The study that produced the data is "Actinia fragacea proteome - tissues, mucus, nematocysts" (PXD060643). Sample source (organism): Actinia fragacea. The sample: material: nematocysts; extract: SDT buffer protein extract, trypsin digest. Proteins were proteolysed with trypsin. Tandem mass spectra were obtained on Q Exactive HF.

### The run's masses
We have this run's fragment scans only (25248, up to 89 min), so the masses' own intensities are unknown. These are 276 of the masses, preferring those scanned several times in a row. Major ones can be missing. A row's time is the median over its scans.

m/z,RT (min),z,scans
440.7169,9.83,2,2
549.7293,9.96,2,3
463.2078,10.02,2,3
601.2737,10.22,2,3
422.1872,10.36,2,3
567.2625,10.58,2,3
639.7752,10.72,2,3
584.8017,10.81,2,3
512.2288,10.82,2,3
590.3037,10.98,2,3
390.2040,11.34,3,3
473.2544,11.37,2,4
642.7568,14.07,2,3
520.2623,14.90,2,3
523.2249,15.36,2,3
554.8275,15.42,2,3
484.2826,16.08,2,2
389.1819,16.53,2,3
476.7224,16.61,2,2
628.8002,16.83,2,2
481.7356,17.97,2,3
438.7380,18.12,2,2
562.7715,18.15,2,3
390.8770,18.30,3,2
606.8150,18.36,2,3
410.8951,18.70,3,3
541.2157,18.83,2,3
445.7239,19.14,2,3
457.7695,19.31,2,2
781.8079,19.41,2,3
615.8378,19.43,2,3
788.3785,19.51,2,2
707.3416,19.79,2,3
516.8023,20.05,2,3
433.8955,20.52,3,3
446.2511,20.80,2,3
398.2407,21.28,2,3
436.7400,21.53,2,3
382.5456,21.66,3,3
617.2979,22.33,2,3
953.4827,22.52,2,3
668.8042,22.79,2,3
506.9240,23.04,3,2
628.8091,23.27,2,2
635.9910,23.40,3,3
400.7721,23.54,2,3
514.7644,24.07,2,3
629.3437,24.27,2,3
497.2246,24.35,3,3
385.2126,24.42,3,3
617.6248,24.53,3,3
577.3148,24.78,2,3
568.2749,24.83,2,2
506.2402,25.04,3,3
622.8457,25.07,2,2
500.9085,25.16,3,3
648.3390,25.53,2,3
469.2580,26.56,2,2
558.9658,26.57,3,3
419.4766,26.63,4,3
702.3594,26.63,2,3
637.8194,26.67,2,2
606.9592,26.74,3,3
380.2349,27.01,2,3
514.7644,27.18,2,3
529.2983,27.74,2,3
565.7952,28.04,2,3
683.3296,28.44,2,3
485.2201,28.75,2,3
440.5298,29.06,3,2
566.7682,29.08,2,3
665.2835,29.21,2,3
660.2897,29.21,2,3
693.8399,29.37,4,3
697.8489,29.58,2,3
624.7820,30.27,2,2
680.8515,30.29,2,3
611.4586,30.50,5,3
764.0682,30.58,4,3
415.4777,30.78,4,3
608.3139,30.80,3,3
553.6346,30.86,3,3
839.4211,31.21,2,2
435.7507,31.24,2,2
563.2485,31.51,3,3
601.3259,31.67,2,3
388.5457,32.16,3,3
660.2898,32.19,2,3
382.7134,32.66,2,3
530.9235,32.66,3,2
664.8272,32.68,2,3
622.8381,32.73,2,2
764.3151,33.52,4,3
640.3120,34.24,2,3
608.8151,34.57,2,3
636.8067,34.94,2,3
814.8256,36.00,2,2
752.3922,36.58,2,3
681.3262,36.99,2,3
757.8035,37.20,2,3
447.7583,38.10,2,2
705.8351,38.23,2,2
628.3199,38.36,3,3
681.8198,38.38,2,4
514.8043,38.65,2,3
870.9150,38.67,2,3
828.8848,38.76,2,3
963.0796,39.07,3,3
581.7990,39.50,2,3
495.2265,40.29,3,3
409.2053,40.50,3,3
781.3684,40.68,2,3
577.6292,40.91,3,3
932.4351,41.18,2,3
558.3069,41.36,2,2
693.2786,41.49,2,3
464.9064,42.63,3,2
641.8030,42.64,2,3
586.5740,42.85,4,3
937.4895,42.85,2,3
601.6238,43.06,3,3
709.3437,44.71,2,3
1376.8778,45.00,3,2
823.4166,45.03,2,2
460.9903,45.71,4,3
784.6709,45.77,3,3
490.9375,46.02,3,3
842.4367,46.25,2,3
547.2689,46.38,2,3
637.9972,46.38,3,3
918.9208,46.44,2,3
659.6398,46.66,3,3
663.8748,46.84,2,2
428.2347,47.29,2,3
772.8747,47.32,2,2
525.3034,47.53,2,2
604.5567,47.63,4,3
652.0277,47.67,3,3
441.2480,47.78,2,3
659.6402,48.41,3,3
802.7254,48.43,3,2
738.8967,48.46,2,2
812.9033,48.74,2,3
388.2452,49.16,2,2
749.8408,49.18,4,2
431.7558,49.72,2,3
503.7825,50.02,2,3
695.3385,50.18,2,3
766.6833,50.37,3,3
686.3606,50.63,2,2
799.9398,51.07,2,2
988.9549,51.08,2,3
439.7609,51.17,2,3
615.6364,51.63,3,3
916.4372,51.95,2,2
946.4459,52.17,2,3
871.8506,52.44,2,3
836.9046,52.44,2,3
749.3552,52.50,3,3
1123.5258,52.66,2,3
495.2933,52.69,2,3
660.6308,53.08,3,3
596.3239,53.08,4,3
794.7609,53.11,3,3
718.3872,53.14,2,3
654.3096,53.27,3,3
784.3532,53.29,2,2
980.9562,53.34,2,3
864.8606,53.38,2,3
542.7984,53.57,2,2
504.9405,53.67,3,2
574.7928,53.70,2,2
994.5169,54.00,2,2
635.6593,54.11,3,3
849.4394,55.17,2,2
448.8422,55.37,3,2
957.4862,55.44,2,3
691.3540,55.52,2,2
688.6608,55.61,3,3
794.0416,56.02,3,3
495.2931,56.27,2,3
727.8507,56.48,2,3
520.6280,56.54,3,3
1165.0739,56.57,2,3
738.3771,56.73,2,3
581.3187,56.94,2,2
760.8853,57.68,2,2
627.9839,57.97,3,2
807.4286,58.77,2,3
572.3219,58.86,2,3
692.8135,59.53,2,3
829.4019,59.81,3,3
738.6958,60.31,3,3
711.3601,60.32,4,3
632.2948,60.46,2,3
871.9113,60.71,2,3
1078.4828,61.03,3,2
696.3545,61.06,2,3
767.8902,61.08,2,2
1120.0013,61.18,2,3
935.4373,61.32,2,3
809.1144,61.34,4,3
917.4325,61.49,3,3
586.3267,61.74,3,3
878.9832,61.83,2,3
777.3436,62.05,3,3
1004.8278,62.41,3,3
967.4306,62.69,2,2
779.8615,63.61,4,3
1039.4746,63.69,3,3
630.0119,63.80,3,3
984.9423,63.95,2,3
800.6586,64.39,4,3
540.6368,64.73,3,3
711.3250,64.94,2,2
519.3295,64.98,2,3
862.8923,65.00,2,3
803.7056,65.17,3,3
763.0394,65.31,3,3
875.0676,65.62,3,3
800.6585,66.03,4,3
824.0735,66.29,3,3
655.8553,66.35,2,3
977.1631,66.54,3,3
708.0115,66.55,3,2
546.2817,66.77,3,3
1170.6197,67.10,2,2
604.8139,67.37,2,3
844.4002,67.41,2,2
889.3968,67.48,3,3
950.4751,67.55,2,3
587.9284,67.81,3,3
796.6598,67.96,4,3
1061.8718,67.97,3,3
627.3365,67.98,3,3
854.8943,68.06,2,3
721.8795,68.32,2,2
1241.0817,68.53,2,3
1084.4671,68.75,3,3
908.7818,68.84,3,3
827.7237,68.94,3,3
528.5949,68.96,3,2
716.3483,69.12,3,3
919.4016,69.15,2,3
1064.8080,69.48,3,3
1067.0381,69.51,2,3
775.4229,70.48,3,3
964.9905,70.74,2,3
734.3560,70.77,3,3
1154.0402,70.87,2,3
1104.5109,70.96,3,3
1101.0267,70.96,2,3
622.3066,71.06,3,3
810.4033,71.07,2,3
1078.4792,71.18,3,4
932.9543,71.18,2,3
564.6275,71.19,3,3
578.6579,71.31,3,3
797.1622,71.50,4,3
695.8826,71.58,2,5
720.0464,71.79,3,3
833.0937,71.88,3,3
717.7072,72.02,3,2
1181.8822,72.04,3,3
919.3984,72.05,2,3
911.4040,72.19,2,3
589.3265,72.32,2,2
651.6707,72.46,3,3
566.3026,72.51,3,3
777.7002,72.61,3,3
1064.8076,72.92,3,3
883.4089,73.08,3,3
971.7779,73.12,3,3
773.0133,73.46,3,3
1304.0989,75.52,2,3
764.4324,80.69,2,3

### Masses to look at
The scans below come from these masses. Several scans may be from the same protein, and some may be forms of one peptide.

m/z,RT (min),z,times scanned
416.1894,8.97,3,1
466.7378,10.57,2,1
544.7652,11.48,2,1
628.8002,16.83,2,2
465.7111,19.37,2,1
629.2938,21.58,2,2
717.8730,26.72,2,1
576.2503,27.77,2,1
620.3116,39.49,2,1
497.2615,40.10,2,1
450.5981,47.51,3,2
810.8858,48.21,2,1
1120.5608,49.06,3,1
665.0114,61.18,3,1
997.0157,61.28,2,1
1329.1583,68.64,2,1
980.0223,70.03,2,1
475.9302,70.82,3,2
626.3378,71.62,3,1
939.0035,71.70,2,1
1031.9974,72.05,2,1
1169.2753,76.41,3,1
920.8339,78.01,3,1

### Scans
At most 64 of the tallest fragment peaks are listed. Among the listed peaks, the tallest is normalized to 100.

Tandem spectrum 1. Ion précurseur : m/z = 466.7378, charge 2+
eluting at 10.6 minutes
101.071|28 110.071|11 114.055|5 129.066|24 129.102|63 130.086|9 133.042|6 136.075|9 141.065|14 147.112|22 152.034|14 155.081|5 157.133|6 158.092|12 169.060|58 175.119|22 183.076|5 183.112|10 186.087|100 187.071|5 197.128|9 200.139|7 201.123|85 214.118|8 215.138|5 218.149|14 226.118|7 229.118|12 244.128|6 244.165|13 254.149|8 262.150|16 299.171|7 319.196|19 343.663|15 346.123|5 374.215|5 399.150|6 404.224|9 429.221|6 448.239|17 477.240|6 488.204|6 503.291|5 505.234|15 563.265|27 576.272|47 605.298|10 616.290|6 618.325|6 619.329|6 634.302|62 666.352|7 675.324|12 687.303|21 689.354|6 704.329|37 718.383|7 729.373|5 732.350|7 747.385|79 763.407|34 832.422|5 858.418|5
Identified fragments:
y1: 147.11
y2: 218.15
y3: 319.20
y4: 448.24
y5: 563.27
y6: 634.30
y7: 747.39
b2: 186.09
b3: 299.17
y1-H2O: 129.10
y1-NH3: 130.09
y2-H2O: 200.14
y2-NH3: 201.12
y6-H2O: 616.29
y7-H2O: 729.37
y8-NH3: 858.42
y8-H2O(2+): 429.22
b2-NH3: 169.06
a2: 158.09
AD internal: 187.07
DET internal: 346.12
imm. Q: 101.07
Match: GQLADETAK, confident, 99%
Protein: Flagellar radial spoke protein 2-like (LOC116303235, A0A6P8INH3, Actinia tenebrosa)

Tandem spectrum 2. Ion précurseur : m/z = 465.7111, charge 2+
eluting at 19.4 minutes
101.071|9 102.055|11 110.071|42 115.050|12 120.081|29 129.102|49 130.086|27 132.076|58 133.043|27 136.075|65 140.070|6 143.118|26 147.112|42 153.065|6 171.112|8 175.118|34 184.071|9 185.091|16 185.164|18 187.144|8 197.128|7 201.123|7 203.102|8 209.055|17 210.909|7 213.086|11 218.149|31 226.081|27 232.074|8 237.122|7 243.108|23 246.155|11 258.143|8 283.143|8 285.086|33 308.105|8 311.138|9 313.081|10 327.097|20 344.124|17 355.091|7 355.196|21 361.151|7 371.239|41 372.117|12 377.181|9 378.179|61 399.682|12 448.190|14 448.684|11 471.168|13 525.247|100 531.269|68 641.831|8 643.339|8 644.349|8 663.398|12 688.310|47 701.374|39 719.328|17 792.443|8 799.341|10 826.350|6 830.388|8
Identified fragments:
y1: 147.11
y2: 218.15
y3: 378.18
y4: 525.25
y5: 688.31
b2: 243.11
y1-H2O: 129.10
y1-NH3: 130.09
y2-NH3: 201.12
y3-NH3: 361.15
y6-NH3: 799.34
b2-NH3: 226.08
YFC[Carbamidomethyl] internal: 471.17
imm. Q: 101.07
imm. F: 120.08
imm. C(cam): 133.04
imm. Y: 136.08
Match: NQYFC[Carbamidomethyl]AK, confident, 99%
Protein: Uncharacterized protein LOC116298347 (LOC116298347, A0A6P8I421, Actinia tenebrosa)

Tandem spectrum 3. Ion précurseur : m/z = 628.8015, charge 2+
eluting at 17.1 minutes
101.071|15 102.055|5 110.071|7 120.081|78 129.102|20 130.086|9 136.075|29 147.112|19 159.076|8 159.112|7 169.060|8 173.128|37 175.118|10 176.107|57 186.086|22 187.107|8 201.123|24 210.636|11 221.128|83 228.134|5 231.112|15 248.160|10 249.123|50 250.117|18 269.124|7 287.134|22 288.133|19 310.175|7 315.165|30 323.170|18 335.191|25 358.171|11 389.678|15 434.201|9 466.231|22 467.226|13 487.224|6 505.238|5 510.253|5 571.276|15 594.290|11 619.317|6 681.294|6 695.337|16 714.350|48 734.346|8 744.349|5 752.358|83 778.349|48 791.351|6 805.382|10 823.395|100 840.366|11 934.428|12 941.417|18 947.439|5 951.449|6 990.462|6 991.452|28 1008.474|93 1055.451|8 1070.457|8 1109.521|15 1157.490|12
Identified fragments:
y1: 147.11
y2: 248.16
y3: 335.19
y4: 466.23
y5: 594.29
y6: 695.34
y7: 752.36
y8: 823.40
y9: 951.45
y10: 1008.47
y11: 1109.52
b2: 249.12
b4: 434.20
b5: 505.24
y1-H2O: 129.10
y1-NH3: 130.09
y7-H2O: 734.35
y8-H2O: 805.38
y9-NH3: 934.43
y9-H2O(2+): 467.23
y10-H2O: 990.46
y10-NH3: 991.45
b2-H2O: 231.11
b3-H2O: 288.13
b5-H2O: 487.22
a2: 221.13
TG internal: 159.08
GQ internal: 186.09
TGQ-H2O internal: 269.12
TGQ internal: 287.13
TGQA internal: 358.17
imm. Q: 101.07
imm. F: 120.08
Match: FTGQAGTQMSTK, confident, 99%
Protein: Uncharacterized protein LOC116303469 (LOC116303469, A0A6P8IRK1, Actinia tenebrosa)

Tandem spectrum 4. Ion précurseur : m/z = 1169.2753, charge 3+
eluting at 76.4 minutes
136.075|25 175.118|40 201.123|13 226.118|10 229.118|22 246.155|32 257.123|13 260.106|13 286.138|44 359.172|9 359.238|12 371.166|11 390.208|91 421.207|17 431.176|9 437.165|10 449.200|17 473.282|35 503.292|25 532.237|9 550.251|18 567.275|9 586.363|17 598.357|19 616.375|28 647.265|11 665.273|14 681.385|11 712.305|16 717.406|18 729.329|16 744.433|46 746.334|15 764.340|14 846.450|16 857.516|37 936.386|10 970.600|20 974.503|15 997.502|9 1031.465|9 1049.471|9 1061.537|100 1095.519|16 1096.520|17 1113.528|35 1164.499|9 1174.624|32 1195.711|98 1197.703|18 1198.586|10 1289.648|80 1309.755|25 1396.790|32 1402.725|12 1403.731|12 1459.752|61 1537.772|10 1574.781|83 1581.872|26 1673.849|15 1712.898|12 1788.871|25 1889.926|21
Identified fragments:
y1: 175.12
y3: 390.21
y4: 503.29
y5: 616.38
y6: 744.43
y7: 857.52
y8: 970.60
y10: 1195.71
y10(2+): 598.36
y11: 1309.76
y12: 1396.79
y14: 1581.87
y15: 1712.90
b2: 260.11
b3: 359.17
b6: 729.33
b10: 1113.53
b6-NH3: 712.31
b10-H2O: 1095.52
QQN internal: 371.17
PTLLQQ internal: 681.39
b10-H2O isotope: 1096.52
Match: QMVQQNPSSLPTLLQQMGQSNPQLLQLISQR, confident, 99%
Protein: UV excision repair protein RAD23 (LOC116298505, A0A6P8I2V1, Actinia tenebrosa)

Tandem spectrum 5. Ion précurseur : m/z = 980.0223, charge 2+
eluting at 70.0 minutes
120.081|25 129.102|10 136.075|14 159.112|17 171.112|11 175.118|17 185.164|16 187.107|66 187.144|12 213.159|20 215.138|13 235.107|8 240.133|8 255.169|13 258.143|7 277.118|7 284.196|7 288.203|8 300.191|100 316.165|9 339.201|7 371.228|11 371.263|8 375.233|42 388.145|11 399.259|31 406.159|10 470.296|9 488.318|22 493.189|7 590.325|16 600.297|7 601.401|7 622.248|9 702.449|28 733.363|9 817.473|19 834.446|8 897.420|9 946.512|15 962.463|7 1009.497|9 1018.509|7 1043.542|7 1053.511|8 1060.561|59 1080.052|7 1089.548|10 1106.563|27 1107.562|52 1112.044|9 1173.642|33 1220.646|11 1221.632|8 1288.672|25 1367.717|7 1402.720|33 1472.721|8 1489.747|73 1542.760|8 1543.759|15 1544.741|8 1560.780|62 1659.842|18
Identified fragments: nothing assigned
Match: unidentified

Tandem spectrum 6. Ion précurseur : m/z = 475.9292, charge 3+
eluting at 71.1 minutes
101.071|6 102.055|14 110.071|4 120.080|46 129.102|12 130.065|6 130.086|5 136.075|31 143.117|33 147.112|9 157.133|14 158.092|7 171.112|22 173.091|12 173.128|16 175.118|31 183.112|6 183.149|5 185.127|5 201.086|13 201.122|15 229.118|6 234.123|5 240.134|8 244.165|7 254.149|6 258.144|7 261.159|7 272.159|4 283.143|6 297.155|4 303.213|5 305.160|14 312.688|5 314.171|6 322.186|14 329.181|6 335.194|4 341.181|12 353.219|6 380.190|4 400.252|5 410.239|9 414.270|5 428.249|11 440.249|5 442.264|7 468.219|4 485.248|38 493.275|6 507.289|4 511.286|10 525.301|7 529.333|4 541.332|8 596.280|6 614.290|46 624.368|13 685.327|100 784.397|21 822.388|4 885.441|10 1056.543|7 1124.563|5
Identified fragments:
y1: 175.12
y2: 322.19
y3: 485.25
y4: 614.29
y5: 685.33
y6: 784.40
y7: 885.44
b2: 171.11
b5: 428.25
b6: 541.33
y1-NH3: 158.09
y2-NH3: 305.16
y3-NH3: 468.22
y4-H2O: 596.28
y10-H2O: 1124.56
b4-H2O: 353.22
b5-H2O: 410.24
b7-H2O: 624.37
a2: 143.12
a5: 400.25
AL-CO internal: 157.13
AE-CO internal: 173.09
LS-CO internal: 173.13
LS-H2O internal: 183.11
AL internal: 185.13
AE internal: 201.09
LS internal: 201.12
LSG-H2O internal: 240.13
ALS-H2O internal: 254.15
LSG internal: 258.14
ALS internal: 272.16
ALSG internal: 329.18
imm. E: 102.06
imm. F: 120.08
imm. Y: 136.08
Match: VALSGLTVAEYFR, confident, 98%
Protein: ATP synthase subunit beta (LOC116305101, A0A6P8IV21, Actinia tenebrosa)

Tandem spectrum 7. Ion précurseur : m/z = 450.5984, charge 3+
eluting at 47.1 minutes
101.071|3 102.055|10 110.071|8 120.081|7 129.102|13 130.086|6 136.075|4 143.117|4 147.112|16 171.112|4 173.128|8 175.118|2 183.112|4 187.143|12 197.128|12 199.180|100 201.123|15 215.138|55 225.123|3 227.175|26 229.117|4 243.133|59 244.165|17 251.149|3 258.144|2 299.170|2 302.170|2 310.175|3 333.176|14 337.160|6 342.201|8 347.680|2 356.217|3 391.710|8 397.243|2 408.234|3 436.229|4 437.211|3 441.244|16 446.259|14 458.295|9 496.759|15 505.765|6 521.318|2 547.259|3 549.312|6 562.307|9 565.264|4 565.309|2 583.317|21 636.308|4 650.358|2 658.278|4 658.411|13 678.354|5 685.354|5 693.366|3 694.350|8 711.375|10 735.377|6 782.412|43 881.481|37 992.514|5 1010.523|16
Identified fragments:
y1: 147.11
y3: 333.18
y4: 446.26
y5: 583.32
y6: 711.38
y7: 782.41
y7(2+): 391.71
y8: 881.48
y8(2+): 441.24
y9: 1010.52
y9(2+): 505.77
y10(2+): 562.31
b2: 227.18
y1-H2O: 129.10
y1-NH3: 130.09
y2-H2O: 258.14
y5-H2O: 565.31
y6-H2O: 693.37
y6-NH3: 694.35
y6-NH3(2+): 347.68
y9-H2O: 992.51
y9-H2O(2+): 496.76
a2: 199.18
VA-CO internal: 143.12
VA internal: 171.11
EV-CO internal: 201.12
LE-CO internal: 215.14
LE-H2O internal: 225.12
EV internal: 229.12
LE internal: 243.13
HL internal: 251.15
VAQ internal: 299.17
AQH internal: 337.16
LEV internal: 342.20
ILE internal: 356.22
VAQH internal: 436.23
HLGE internal: 437.21
imm. Q: 101.07
imm. E: 102.06
imm. H: 110.07
Match: LILEVAQHLGEK, confident, 99%
Protein: ATP synthase subunit beta (LOC116305101, A0A6P8IV21, Actinia tenebrosa)

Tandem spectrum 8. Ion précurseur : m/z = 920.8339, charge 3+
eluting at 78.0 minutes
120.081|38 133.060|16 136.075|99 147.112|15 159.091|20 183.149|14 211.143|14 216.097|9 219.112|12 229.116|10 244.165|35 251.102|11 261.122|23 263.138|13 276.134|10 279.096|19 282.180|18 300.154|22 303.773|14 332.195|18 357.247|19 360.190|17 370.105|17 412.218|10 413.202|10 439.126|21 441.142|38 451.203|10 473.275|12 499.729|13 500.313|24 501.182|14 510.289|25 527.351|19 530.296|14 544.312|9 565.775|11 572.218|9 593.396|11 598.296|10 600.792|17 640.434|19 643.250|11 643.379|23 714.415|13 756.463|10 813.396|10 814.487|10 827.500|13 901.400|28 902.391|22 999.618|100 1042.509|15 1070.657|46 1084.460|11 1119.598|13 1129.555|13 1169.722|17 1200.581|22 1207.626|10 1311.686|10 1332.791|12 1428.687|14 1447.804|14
Identified fragments:
y1: 147.11
y2: 244.17
y3: 357.25
y5: 527.35
y6: 640.43
y9: 999.62
y9(2+): 500.31
y10: 1070.66
y11: 1169.72
y12: 1332.79
y13: 1447.80
b2: 216.10
b10: 1129.56
b11: 1200.58
b13: 1428.69
b4-H2O: 412.22
b4-NH3: 413.20
b5-H2O: 598.30
b8-H2O: 901.40
b8-NH3: 902.39
PI-CO internal: 183.15
PI internal: 211.14
ID internal: 229.12
DY-CO internal: 251.10
PY internal: 261.12
YV internal: 263.14
DY internal: 279.10
PIA internal: 282.18
AID internal: 300.15
PYV internal: 360.19
PYVI internal: 473.28
PIAID internal: 510.29
PYVIG internal: 530.30
PYVIGI internal: 643.38
imm. Y: 136.08
imm. W: 159.09
Match: QSLTWSDTPIAIDYVAPYVIGILPK, confident, 99%
Protein: Vam6/Vps39-like protein (LOC116301793, A0A6P8IJ74, Actinia tenebrosa)

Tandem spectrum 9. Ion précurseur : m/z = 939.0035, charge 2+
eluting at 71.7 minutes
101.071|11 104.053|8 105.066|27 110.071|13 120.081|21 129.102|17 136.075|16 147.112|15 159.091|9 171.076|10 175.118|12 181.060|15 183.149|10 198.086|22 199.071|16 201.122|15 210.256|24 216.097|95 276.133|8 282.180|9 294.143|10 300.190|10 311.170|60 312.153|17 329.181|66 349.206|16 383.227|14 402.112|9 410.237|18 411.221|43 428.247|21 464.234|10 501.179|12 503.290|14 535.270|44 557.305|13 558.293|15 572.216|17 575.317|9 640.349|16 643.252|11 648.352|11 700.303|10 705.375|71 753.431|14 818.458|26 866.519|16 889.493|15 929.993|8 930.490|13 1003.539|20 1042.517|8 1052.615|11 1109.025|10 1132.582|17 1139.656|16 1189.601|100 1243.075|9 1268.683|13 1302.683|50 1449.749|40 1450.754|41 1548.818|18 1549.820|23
Identified fragments:
y1: 147.11
y3: 349.21
y4: 464.23
y5: 535.27
y6: 648.35
y7: 705.38
y8: 818.46
y9: 889.49
y10: 1003.54
y11: 1132.58
y12: 1189.60
y13: 1302.68
y14: 1449.75
y15: 1548.82
b2: 216.10
b3: 329.18
b4: 428.25
b5: 575.32
y1-H2O: 129.10
b2-H2O: 198.09
b2-NH3: 199.07
b3-H2O: 311.17
b3-NH3: 312.15
b4-H2O: 410.24
b4-NH3: 411.22
b5-H2O: 557.31
b5-NH3: 558.29
b10-NH3: 1042.52
a1: 101.07
precursor-H2O(2+): 929.99
precursor-NH3(2+): 930.49
SI internal: 201.12
SIV-H2O internal: 282.18
SIV internal: 300.19
imm. F: 120.08
y14 isotope: 1450.75
y15 isotope: 1549.82
Match: QSIVFLGENAIGIADTTK, confident, 99%
Protein: Uncharacterized protein LOC116298347 (LOC116298347, A0A6P8I421, Actinia tenebrosa)

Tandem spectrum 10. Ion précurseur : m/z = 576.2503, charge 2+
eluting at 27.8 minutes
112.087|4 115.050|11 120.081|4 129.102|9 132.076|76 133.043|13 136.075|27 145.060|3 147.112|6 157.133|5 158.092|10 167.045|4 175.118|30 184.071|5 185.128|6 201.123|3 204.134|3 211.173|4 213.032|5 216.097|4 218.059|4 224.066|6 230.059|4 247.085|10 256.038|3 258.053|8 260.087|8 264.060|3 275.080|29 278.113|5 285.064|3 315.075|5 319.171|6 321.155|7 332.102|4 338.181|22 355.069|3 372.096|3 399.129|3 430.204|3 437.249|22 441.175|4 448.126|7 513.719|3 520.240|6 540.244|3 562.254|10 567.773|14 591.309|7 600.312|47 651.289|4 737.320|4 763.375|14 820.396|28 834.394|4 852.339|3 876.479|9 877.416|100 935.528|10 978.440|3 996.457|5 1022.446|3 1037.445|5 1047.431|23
Identified fragments:
y1: 175.12
y2: 338.18
y3: 437.25
y4: 600.31
y5: 763.38
y6: 820.40
y7: 877.42
y8: 1037.45
b2: 275.08
b3: 332.10
y1-NH3: 158.09
y2-NH3: 321.16
b2-NH3: 258.05
b3-NH3: 315.08
b4-NH3: 372.10
a2: 247.09
GG internal: 115.05
C[Carbamidomethyl]G internal: 218.06
GGY internal: 278.11
GGYY internal: 441.18
imm. R-NH3: 112.09
imm. C(cam): 133.04
imm. Y: 136.08
Match: NC[Carbamidomethyl]GGYYVYR, confident, 99%
Protein: Uncharacterized protein LOC116303469 (LOC116303469, A0A6P8IRK1, Actinia tenebrosa)

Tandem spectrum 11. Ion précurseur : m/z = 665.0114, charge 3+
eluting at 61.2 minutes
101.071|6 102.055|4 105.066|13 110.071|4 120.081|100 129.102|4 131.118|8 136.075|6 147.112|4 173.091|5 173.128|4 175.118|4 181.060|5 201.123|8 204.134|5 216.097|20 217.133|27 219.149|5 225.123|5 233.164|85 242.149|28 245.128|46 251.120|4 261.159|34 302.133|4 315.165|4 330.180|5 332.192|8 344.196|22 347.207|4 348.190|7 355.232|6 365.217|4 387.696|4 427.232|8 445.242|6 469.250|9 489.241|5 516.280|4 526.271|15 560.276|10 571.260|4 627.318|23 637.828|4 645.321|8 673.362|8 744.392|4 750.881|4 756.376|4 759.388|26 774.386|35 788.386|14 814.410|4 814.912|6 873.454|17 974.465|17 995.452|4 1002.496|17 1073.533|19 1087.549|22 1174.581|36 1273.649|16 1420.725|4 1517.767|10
Identified fragments:
y1: 147.11
y2: 204.13
y3: 332.19
y4: 469.25
y5: 526.27
y6: 627.32
y7: 774.39
y7(2+): 387.70
y8: 873.45
y9: 1002.50
y10: 1073.53
y11: 1174.58
y12: 1273.65
y13: 1420.73
y14: 1517.77
y14(2+): 759.39
b2: 261.16
b3: 348.19
y1-H2O: 129.10
y3-NH3: 315.17
y7-H2O: 756.38
y14-NH3(2+): 750.88
y15-H2O(2+): 814.41
y15-NH3(2+): 814.91
b3-H2O: 330.18
a2: 233.16
TA internal: 173.09
LS-CO internal: 173.13
LS internal: 201.12
SQ internal: 216.10
PF-CO internal: 217.13
PF internal: 245.13
TAE internal: 302.13
PFV internal: 344.20
PFVT internal: 445.24
PFVTA internal: 516.28
PFVTAE internal: 645.32
imm. Q: 101.07
imm. E: 102.06
imm. H: 110.07
imm. F: 120.08
Match: FLSQPFVTAEVFTGHQGK, confident, 99%
Protein: ATP synthase subunit beta (LOC116305101, A0A6P8IV21, Actinia tenebrosa)

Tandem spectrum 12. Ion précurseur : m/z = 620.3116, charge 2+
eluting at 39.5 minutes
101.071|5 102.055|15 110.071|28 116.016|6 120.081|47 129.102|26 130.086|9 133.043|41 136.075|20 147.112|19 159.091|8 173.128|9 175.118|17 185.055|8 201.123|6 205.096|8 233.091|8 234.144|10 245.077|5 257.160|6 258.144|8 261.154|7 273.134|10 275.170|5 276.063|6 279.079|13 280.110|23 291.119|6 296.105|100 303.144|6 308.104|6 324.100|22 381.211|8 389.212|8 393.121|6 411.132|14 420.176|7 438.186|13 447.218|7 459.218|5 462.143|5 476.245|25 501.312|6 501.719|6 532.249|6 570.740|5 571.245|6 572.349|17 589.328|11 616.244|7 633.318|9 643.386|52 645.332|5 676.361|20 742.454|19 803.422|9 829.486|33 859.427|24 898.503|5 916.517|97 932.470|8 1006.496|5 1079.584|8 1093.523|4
Identified fragments:
y1: 175.12
y4: 501.31
y5: 572.35
y6: 643.39
y7: 742.45
y8: 829.49
y9: 916.52
y10: 1079.58
b2: 324.10
b3: 411.13
y2-NH3: 257.16
y9-H2O: 898.50
b3-H2O: 393.12
a1: 133.04
a2: 296.11
SVA internal: 258.14
imm. Y: 136.08
Match: C[Carbamidomethyl]YSSVAANLVR, confident, 99%
Protein: Uncharacterized protein LOC116303469 (LOC116303469, A0A6P8IRK1, Actinia tenebrosa)
Probably mixed in: NWHPGHLC[Carbamidomethyl]C[Carbamidomethyl]SFC[Carbamidomethyl]DESLSNQK, 4+, precursor 619.76. Ions: y1 147.11, y2 275.17, y3 389.21, b3 438.19, y4 476.25, y5 589.33, y6 676.36

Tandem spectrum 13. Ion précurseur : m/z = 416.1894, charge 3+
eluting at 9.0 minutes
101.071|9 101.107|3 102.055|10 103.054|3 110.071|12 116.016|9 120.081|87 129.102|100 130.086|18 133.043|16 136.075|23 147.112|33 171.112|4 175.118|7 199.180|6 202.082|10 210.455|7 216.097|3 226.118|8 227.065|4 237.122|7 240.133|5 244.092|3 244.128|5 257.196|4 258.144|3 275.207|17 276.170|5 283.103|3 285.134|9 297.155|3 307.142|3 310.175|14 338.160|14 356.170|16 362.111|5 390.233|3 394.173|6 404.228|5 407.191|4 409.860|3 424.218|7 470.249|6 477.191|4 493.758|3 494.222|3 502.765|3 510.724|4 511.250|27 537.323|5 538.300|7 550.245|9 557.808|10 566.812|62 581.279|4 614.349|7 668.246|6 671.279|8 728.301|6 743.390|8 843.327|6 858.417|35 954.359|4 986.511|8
Identified fragments:
y1: 147.11
y2: 310.18
y3: 424.22
y4: 511.25
y5: 671.28
y6: 728.30
y7: 843.33
y9(2+): 550.25
b2: 276.17
b3: 404.23
y1-H2O: 129.10
y1-NH3: 130.09
y3-NH3: 407.19
y4-NH3: 494.22
y8-NH3: 954.36
y8-H2O(2+): 477.19
C[Carbamidomethyl]SN internal: 362.11
imm. Q: 101.07
imm. K: 101.11
imm. F: 120.08
imm. C(cam): 133.04
imm. Y: 136.08
Match: FKQDGC[Carbamidomethyl]SNYK, confident, 99%
Protein: Uncharacterized protein LOC116303469 (LOC116303469, A0A6P8IRK1, Actinia tenebrosa)

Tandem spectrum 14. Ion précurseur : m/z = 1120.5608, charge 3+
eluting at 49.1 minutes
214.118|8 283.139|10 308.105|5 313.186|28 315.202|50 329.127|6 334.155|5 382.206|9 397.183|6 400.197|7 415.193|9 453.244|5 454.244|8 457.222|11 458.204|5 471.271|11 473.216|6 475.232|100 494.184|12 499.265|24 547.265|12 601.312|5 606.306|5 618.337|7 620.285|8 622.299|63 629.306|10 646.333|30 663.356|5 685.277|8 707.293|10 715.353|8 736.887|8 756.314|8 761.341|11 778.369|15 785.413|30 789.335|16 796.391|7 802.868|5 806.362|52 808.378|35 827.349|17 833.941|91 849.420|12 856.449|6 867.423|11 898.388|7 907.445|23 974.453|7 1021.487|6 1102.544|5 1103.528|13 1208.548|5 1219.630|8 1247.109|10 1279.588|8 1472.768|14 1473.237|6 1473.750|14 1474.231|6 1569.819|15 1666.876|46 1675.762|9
Identified fragments:
y5: 606.31
y7: 856.45
y10: 1219.63
y13: 1472.77
y13(2+): 736.89
y14: 1569.82
y14(2+): 785.41
y15: 1666.88
y15(2+): 833.94
y24(2+): 1247.11
y29(2+): 1473.24
b4: 415.19
b8: 796.39
b9: 867.42
y10-H2O(2+): 601.31
b4-H2O: 397.18
b9-H2O: 849.42
b18-H2O: 1675.76
PGQ internal: 283.14
PGQV internal: 382.21
PGQVA internal: 453.24
y29(2+) isotope: 1473.75
Match: QQGTPGQVAPSAEGDQAAPPPGVSYIHITQTEK, fairly confident, 90%
Protein: UV excision repair protein RAD23 (LOC116298505, A0A6P8I2V1, Actinia tenebrosa)

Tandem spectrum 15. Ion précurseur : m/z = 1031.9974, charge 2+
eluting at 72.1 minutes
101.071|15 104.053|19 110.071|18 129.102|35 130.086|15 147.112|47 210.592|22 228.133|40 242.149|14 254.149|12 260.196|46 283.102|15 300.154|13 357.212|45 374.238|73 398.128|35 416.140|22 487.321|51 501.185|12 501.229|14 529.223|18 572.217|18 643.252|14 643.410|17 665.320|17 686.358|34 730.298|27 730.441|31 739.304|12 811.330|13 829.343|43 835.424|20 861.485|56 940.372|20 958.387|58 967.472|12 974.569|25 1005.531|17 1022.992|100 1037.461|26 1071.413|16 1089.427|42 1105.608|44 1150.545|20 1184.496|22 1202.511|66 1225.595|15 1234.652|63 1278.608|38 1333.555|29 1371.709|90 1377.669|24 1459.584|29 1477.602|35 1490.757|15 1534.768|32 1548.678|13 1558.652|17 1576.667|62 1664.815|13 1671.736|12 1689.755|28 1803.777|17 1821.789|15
Identified fragments:
y1: 147.11
y2: 260.20
y3: 374.24
y4: 487.32
y6: 643.41
y7: 730.44
y8: 861.49
y9: 974.57
y10: 1105.61
y11: 1234.65
y12: 1371.71
y12(2+): 686.36
y13: 1534.77
y17(2+): 967.47
b4: 416.14
b5: 529.22
b7: 829.34
b8: 958.39
b9: 1089.43
b10: 1202.51
b11: 1333.56
b13: 1477.60
b13(2+): 739.30
b14: 1576.67
b15: 1689.76
y1-H2O: 129.10
y1-NH3: 130.09
y3-NH3: 357.21
b3-H2O: 283.10
b4-H2O: 398.13
b7-H2O: 811.33
b8-H2O: 940.37
b9-H2O: 1071.41
b10-H2O: 1184.50
b13-H2O: 1459.58
b13-H2O(2+): 730.30
b14-H2O: 1558.65
b15-H2O: 1671.74
a5: 501.23
a14: 1548.68
precursor-H2O(2+): 1022.99
IN internal: 228.13
imm. M: 104.05
imm. H: 110.07
Match: EGNDLYHEMIMSGVINLK, confident, 99%
Protein: ATP synthase subunit beta (LOC116305101, A0A6P8IV21, Actinia tenebrosa)

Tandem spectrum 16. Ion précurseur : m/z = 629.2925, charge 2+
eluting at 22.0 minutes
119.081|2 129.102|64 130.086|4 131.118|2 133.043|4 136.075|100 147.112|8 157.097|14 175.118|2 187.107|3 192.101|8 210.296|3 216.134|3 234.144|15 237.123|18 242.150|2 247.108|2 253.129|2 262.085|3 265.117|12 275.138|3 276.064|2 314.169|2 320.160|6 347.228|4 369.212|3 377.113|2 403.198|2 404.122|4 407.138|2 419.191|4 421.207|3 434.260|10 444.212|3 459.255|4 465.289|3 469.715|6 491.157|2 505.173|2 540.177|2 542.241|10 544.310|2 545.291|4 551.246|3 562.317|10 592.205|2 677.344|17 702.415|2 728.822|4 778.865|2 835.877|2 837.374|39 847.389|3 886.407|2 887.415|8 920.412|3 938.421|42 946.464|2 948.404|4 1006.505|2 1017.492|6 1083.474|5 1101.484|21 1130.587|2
Identified fragments:
y1: 147.11
y2: 234.14
y3: 347.23
y4: 434.26
y5: 562.32
y6: 677.34
y7: 837.37
y7(2+): 419.19
y8: 938.42
y8(2+): 469.72
y9: 1101.48
y9(2+): 551.25
b2: 157.10
b3: 320.16
b4: 421.21
y1-NH3: 130.09
y2-H2O: 216.13
y5-H2O: 544.31
y5-NH3: 545.29
y8-H2O: 920.41
y9-H2O: 1083.47
y9-H2O(2+): 542.24
b4-H2O: 403.20
a2: 129.10
YT-CO internal: 237.12
YT-H2O internal: 247.11
TC[Carbamidomethyl] internal: 262.09
YT internal: 265.12
C[Carbamidomethyl]D internal: 276.06
TC[Carbamidomethyl]D internal: 377.11
C[Carbamidomethyl]DQ internal: 404.12
C[Carbamidomethyl]DQS internal: 491.16
TC[Carbamidomethyl]DQ internal: 505.17
YTC[Carbamidomethyl]D internal: 540.18
imm. C(cam): 133.04
imm. Y: 136.08
Match: GVYTC[Carbamidomethyl]DQSLSK, confident, 99%
Protein: Uncharacterized protein LOC116303469 (LOC116303469, A0A6P8IRK1, Actinia tenebrosa)

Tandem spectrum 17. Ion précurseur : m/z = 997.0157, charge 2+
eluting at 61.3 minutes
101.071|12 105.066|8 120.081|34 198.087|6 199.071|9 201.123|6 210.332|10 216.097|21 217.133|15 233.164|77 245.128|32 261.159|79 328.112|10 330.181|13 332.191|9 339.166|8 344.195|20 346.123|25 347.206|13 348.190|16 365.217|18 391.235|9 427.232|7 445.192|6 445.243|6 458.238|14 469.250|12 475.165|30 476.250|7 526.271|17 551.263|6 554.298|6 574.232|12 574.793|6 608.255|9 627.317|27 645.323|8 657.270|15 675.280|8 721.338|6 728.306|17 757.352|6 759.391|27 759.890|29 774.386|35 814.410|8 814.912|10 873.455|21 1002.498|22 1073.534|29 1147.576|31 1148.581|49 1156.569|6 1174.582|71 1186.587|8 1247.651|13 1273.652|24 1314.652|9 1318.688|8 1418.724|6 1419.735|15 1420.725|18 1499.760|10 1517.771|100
The same neutral mass as scan 11, in a different charge state and at about the same time. Recurring here: that scan's y8, y9, y10, y11, y12, y13, y14 and y14(2+).
Identified fragments:
y3: 332.19
y4: 469.25
y5: 526.27
y6: 627.32
y7: 774.39
y8: 873.46
y9: 1002.50
y10: 1073.53
y11: 1174.58
y12: 1273.65
y13: 1420.73
y14: 1517.77
y14(2+): 759.39
b2: 261.16
b3: 348.19
b4: 476.25
y11-H2O: 1156.57
y14-H2O: 1499.76
y15-H2O(2+): 814.41
y15-NH3(2+): 814.91
b3-H2O: 330.18
b4-H2O: 458.24
a2: 233.16
SQ-H2O internal: 198.09
LS internal: 201.12
SQ internal: 216.10
PF-CO internal: 217.13
PF internal: 245.13
PFV internal: 344.20
PFVT internal: 445.24
PFVTAE internal: 645.32
imm. Q: 101.07
imm. F: 120.08
y14(2+) isotope: 759.89
Match: FLSQPFVTAEVFTGHQGK, confident, 99%
Protein: ATP synthase subunit beta (LOC116305101, A0A6P8IV21, Actinia tenebrosa)

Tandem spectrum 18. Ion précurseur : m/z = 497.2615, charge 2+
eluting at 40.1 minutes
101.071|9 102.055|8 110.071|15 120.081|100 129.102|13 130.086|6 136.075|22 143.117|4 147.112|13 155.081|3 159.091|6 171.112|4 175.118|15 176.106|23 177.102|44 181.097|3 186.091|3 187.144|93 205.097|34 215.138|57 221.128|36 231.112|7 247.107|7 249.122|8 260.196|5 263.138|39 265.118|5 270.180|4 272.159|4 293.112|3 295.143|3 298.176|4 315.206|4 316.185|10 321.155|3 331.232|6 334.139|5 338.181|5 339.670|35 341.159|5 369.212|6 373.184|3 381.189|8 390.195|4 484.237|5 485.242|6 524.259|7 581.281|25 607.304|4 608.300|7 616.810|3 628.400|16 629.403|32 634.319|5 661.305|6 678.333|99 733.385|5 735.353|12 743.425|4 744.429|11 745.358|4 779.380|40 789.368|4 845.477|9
Identified fragments:
y1: 175.12
y2: 338.18
y3: 524.26
y4: 581.28
y5: 678.33
y5(2+): 339.67
y6: 779.38
y6(2+): 390.20
b2: 215.14
b3: 316.19
y2-NH3: 321.16
y5-NH3: 661.31
y6-H2O(2+): 381.19
b3-H2O: 298.18
a2: 187.14
PG internal: 155.08
PGW internal: 341.16
LTPG internal: 369.21
imm. Y: 136.08
imm. W: 159.09
Match: TLTPGWYR, confident, 99%
Protein: Uncharacterized protein LOC116303469 (LOC116303469, A0A6P8IRK1, Actinia tenebrosa)

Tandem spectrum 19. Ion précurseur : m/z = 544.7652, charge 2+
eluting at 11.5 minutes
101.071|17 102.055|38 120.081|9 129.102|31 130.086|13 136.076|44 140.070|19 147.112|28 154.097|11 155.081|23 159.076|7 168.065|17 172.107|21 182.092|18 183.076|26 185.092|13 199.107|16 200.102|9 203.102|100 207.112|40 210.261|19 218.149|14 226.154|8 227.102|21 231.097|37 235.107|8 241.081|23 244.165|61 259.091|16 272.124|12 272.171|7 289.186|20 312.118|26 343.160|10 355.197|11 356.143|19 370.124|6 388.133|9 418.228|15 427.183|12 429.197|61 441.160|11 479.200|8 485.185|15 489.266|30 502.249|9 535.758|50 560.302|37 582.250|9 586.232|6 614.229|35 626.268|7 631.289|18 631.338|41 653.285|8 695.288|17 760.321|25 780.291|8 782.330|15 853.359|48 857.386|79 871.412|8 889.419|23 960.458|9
Identified fragments:
y1: 147.11
y2: 218.15
y3: 289.19
y4: 418.23
y5: 489.27
y6: 560.30
y7: 631.34
y9: 889.42
y10: 960.46
b2: 200.10
y1-H2O: 129.10
y1-NH3: 130.09
y9-H2O: 871.41
b2-H2O: 182.09
b2-NH3: 183.08
b3-NH3: 312.12
b4-NH3: 441.16
b6-H2O: 582.25
b7-H2O: 653.29
b8-H2O: 782.33
b9-H2O: 853.36
a1: 101.07
a2: 172.11
precursor-H2O(2+): 535.76
EAA internal: 272.12
EAAA internal: 343.16
imm. E: 102.06
Match: QAEEAAAEAAK, confident, 99%
Protein: Flagellar radial spoke protein 2-like (LOC116303235, A0A6P8INH3, Actinia tenebrosa)

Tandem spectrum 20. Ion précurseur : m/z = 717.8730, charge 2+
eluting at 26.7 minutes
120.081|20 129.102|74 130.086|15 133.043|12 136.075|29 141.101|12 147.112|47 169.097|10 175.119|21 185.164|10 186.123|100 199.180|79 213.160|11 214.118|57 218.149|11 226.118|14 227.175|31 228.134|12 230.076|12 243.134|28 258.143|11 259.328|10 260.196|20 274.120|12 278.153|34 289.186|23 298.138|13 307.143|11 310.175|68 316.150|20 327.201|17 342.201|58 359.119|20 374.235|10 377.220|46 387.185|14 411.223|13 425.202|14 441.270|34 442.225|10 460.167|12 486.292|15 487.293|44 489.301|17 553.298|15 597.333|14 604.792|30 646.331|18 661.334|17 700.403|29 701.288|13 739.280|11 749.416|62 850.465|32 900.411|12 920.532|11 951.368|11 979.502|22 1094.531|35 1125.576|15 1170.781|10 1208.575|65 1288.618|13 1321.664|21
Identified fragments:
y1: 147.11
y2: 310.18
y3: 425.20
y4: 553.30
y6: 749.42
y7: 850.47
y8: 979.50
y9: 1094.53
y10: 1208.58
y10(2+): 604.79
y11: 1321.66
y11(2+): 661.33
b2: 227.18
b10: 1125.58
y1-H2O: 129.10
y1-NH3: 130.09
a2: 199.18
NDE internal: 359.12
NDET internal: 460.17
imm. Y: 136.08
Match: ILNDETPVKDYK, fairly confident, 90%
Protein: UV excision repair protein RAD23 (LOC116298505, A0A6P8I2V1, Actinia tenebrosa)

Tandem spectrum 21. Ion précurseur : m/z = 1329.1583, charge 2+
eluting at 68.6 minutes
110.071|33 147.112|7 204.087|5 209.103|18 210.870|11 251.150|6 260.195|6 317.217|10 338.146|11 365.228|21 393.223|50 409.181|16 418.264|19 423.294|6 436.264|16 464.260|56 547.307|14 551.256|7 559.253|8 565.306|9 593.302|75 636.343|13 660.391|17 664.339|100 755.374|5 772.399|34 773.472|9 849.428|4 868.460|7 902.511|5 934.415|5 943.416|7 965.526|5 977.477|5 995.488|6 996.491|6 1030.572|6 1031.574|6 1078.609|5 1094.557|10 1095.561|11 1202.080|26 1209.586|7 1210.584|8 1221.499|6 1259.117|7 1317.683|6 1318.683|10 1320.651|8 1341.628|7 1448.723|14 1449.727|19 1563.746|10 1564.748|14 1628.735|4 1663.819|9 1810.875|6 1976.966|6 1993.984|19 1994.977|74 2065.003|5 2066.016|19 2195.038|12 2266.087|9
Identified fragments:
y1: 147.11
y2: 260.20
y3: 317.22
y4: 418.26
y5: 547.31
y6: 660.39
y7: 773.47
y8: 902.51
y9: 1030.57
y12: 1317.68
y13: 1448.72
y14: 1563.75
y18: 1993.98
y19: 2065.00
b4: 393.22
b5: 464.26
b6: 593.30
b7: 664.34
b10: 995.49
b11: 1094.56
b12: 1209.59
b10-H2O: 977.48
b18-NH3(2+): 934.42
a4: 365.23
a5: 436.26
a6: 565.31
a7: 636.34
precursor-NH3(2+): 1320.65
HA internal: 209.10
IH internal: 251.15
HAE internal: 338.15
HAEA internal: 409.18
imm. H: 110.07
b10 isotope: 996.49
y9 isotope: 1031.57
b11 isotope: 1095.56
b12 isotope: 1210.58
y13 isotope: 1449.73
y14 isotope: 1564.75
Match: AAIHAEAPSFVDMGTEQEILETGIK, confident, 99%
Protein: ATP synthase subunit beta (LOC116305101, A0A6P8IV21, Actinia tenebrosa)

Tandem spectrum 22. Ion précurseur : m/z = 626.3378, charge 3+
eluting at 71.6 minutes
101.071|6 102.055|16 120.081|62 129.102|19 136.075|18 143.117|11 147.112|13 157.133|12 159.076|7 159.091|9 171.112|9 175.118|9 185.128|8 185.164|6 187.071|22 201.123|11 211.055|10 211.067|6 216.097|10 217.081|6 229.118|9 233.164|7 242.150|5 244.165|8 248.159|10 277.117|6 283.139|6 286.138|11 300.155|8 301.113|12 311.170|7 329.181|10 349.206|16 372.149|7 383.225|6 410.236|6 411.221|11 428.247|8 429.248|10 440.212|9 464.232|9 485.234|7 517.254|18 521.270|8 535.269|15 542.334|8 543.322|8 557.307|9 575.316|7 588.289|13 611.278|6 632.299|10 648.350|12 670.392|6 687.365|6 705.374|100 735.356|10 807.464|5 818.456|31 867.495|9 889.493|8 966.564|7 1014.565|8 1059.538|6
Same neutral mass as scan 9, in a different charge state and at about the same time. Recurring here: scan 9's y1, y3, y4, y5, y6, y7, y8 and y9.
Identified fragments:
y1: 147.11
y2: 248.16
y3: 349.21
y4: 464.23
y5: 535.27
y6: 648.35
y7: 705.37
y8: 818.46
y9: 889.49
b2: 216.10
b3: 329.18
b4: 428.25
b5: 575.32
b10: 1059.54
y1-H2O: 129.10
y5-H2O: 517.25
y7-H2O: 687.37
b3-H2O: 311.17
b4-H2O: 410.24
b4-NH3: 411.22
b5-H2O: 557.31
b6-H2O: 670.39
a1: 101.07
LG-CO internal: 143.12
AI-CO internal: 157.13
GE-CO internal: 159.08
LG internal: 171.11
AI internal: 185.13
GE internal: 187.07
SI internal: 201.12
DT internal: 217.08
AIG internal: 242.15
LGE internal: 300.16
GEN internal: 301.11
GENA internal: 372.15
imm. E: 102.06
imm. F: 120.08
Match: QSIVFLGENAIGIADTTK, confident, 99%
Protein: Uncharacterized protein LOC116298347 (LOC116298347, A0A6P8I421, Actinia tenebrosa)

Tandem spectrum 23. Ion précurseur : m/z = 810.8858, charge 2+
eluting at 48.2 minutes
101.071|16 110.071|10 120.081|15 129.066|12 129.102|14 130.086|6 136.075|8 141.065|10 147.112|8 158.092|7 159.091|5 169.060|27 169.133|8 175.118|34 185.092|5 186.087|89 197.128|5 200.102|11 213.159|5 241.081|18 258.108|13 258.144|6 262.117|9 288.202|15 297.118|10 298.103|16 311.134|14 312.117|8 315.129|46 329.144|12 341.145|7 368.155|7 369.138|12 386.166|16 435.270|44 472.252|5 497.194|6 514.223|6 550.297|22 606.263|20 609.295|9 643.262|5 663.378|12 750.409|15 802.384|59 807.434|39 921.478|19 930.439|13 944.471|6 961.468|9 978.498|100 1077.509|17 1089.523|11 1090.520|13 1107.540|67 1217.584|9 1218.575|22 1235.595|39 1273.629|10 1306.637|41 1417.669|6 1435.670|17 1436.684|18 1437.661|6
Identified fragments:
y1: 175.12
y2: 288.20
y3: 435.27
y4: 550.30
y5: 663.38
y6: 750.41
y7: 807.43
y8: 921.48
y9: 978.50
y10: 1107.54
y11: 1235.60
y12: 1306.64
y13: 1435.67
b2: 186.09
b3: 315.13
b4: 386.17
b5: 514.22
b6: 643.26
y9-NH3: 961.47
y10-H2O: 1089.52
y10-NH3: 1090.52
y11-H2O: 1217.58
y11-NH3: 1218.58
y11-H2O(2+): 609.30
y13-H2O: 1417.67
b2-NH3: 169.06
b3-H2O: 297.12
b3-NH3: 298.10
b4-H2O: 368.16
b4-NH3: 369.14
b5-NH3: 497.19
a2: 158.09
AQ internal: 200.10
QE internal: 258.11
GSL internal: 258.14
QEA-H2O internal: 311.13
QEA internal: 329.14
imm. Q: 101.07
imm. F: 120.08
y13 isotope: 1436.68
Match: GQEAQEGNGSLDFLR, confident, 99%
Protein: UV excision repair protein RAD23 (LOC116298505, A0A6P8I2V1, Actinia tenebrosa)

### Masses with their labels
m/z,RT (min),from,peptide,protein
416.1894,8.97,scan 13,FKQDGC[Carbamidomethyl]SNYK,Uncharacterized protein LOC116303469 (A0A6P8IRK1)
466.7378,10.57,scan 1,GQLADETAK,Flagellar radial spoke protein 2-like (A0A6P8INH3)
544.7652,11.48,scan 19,QAEEAAAEAAK,Flagellar radial spoke protein 2-like (A0A6P8INH3)
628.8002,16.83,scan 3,FTGQAGTQMSTK,Uncharacterized protein LOC116303469 (A0A6P8IRK1)
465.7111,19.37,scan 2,NQYFC[Carbamidomethyl]AK,Uncharacterized protein LOC116298347 (A0A6P8I421)
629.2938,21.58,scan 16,GVYTC[Carbamidomethyl]DQSLSK,Uncharacterized protein LOC116303469 (A0A6P8IRK1)
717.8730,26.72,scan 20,ILNDETPVKDYK,UV excision repair protein RAD23 (A0A6P8I2V1)
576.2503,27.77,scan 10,NC[Carbamidomethyl]GGYYVYR,Uncharacterized protein LOC116303469 (A0A6P8IRK1)
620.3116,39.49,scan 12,C[Carbamidomethyl]YSSVAANLVR,Uncharacterized protein LOC116303469 (A0A6P8IRK1)
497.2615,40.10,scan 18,TLTPGWYR,Uncharacterized protein LOC116303469 (A0A6P8IRK1)
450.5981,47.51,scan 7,LILEVAQHLGEK,ATP synthase subunit beta (A0A6P8IV21)
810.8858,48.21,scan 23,GQEAQEGNGSLDFLR,UV excision repair protein RAD23 (A0A6P8I2V1)
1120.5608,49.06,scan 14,QQGTPGQVAPSAEGDQAAPPPGVSYIHITQTEK,UV excision repair protein RAD23 (A0A6P8I2V1)
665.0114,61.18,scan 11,FLSQPFVTAEVFTGHQGK,ATP synthase subunit beta (A0A6P8IV21)
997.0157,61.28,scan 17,FLSQPFVTAEVFTGHQGK,ATP synthase subunit beta (A0A6P8IV21)
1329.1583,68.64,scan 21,AAIHAEAPSFVDMGTEQEILETGIK,ATP synthase subunit beta (A0A6P8IV21)
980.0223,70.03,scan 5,unassigned,-
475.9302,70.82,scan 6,VALSGLTVAEYFR,ATP synthase subunit beta (A0A6P8IV21)
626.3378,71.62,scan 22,QSIVFLGENAIGIADTTK,Uncharacterized protein LOC116298347 (A0A6P8I421)
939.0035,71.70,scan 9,QSIVFLGENAIGIADTTK,Uncharacterized protein LOC116298347 (A0A6P8I421)
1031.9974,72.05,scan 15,EGNDLYHEMIMSGVINLK,ATP synthase subunit beta (A0A6P8IV21)
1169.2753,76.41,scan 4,QMVQQNPSSLPTLLQQMGQSNPQLLQLISQR,UV excision repair protein RAD23 (A0A6P8I2V1)
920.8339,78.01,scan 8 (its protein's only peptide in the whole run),QSLTWSDTPIAIDYVAPYVIGILPK,Vam6/Vps39-like protein (A0A6P8IJ74) (rests on one peptide)

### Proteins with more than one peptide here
- Scans 1 and 19: 2 peptides of Flagellar radial spoke protein 2-like (LOC116303235, A0A6P8INH3, Actinia tenebrosa). These scans cover residues 19-27 and 148-158 of its 187 residues.
- Scans 2, 9 and 22: 2 peptides of Uncharacterized protein LOC116298347 (LOC116298347, A0A6P8I421, Actinia tenebrosa). These scans cover residues 158-164 and 259-276 of its 334 residues.
- Scans 3, 10, 12, 13, 16 and 18: 6 peptides of Uncharacterized protein LOC116303469 (LOC116303469, A0A6P8IRK1, Actinia tenebrosa). These scans cover residues 195-204, 219-229, 295-303, 407-426 and 577-587 of its 629 residues.
- Scans 4, 14, 20 and 23: 4 peptides of UV excision repair protein RAD23 (LOC116298505, A0A6P8I2V1, Actinia tenebrosa). These scans cover residues 52-63, 241-255, 265-295 and 323-355 of its 397 residues.
- Scans 6, 7, 11, 15, 17 and 21: 5 peptides of ATP synthase subunit beta (LOC116305101, A0A6P8IV21, Actinia tenebrosa). These scans cover residues 123-134, 192-216, 270-287, 310-322 and 491-508 of its 556 residues.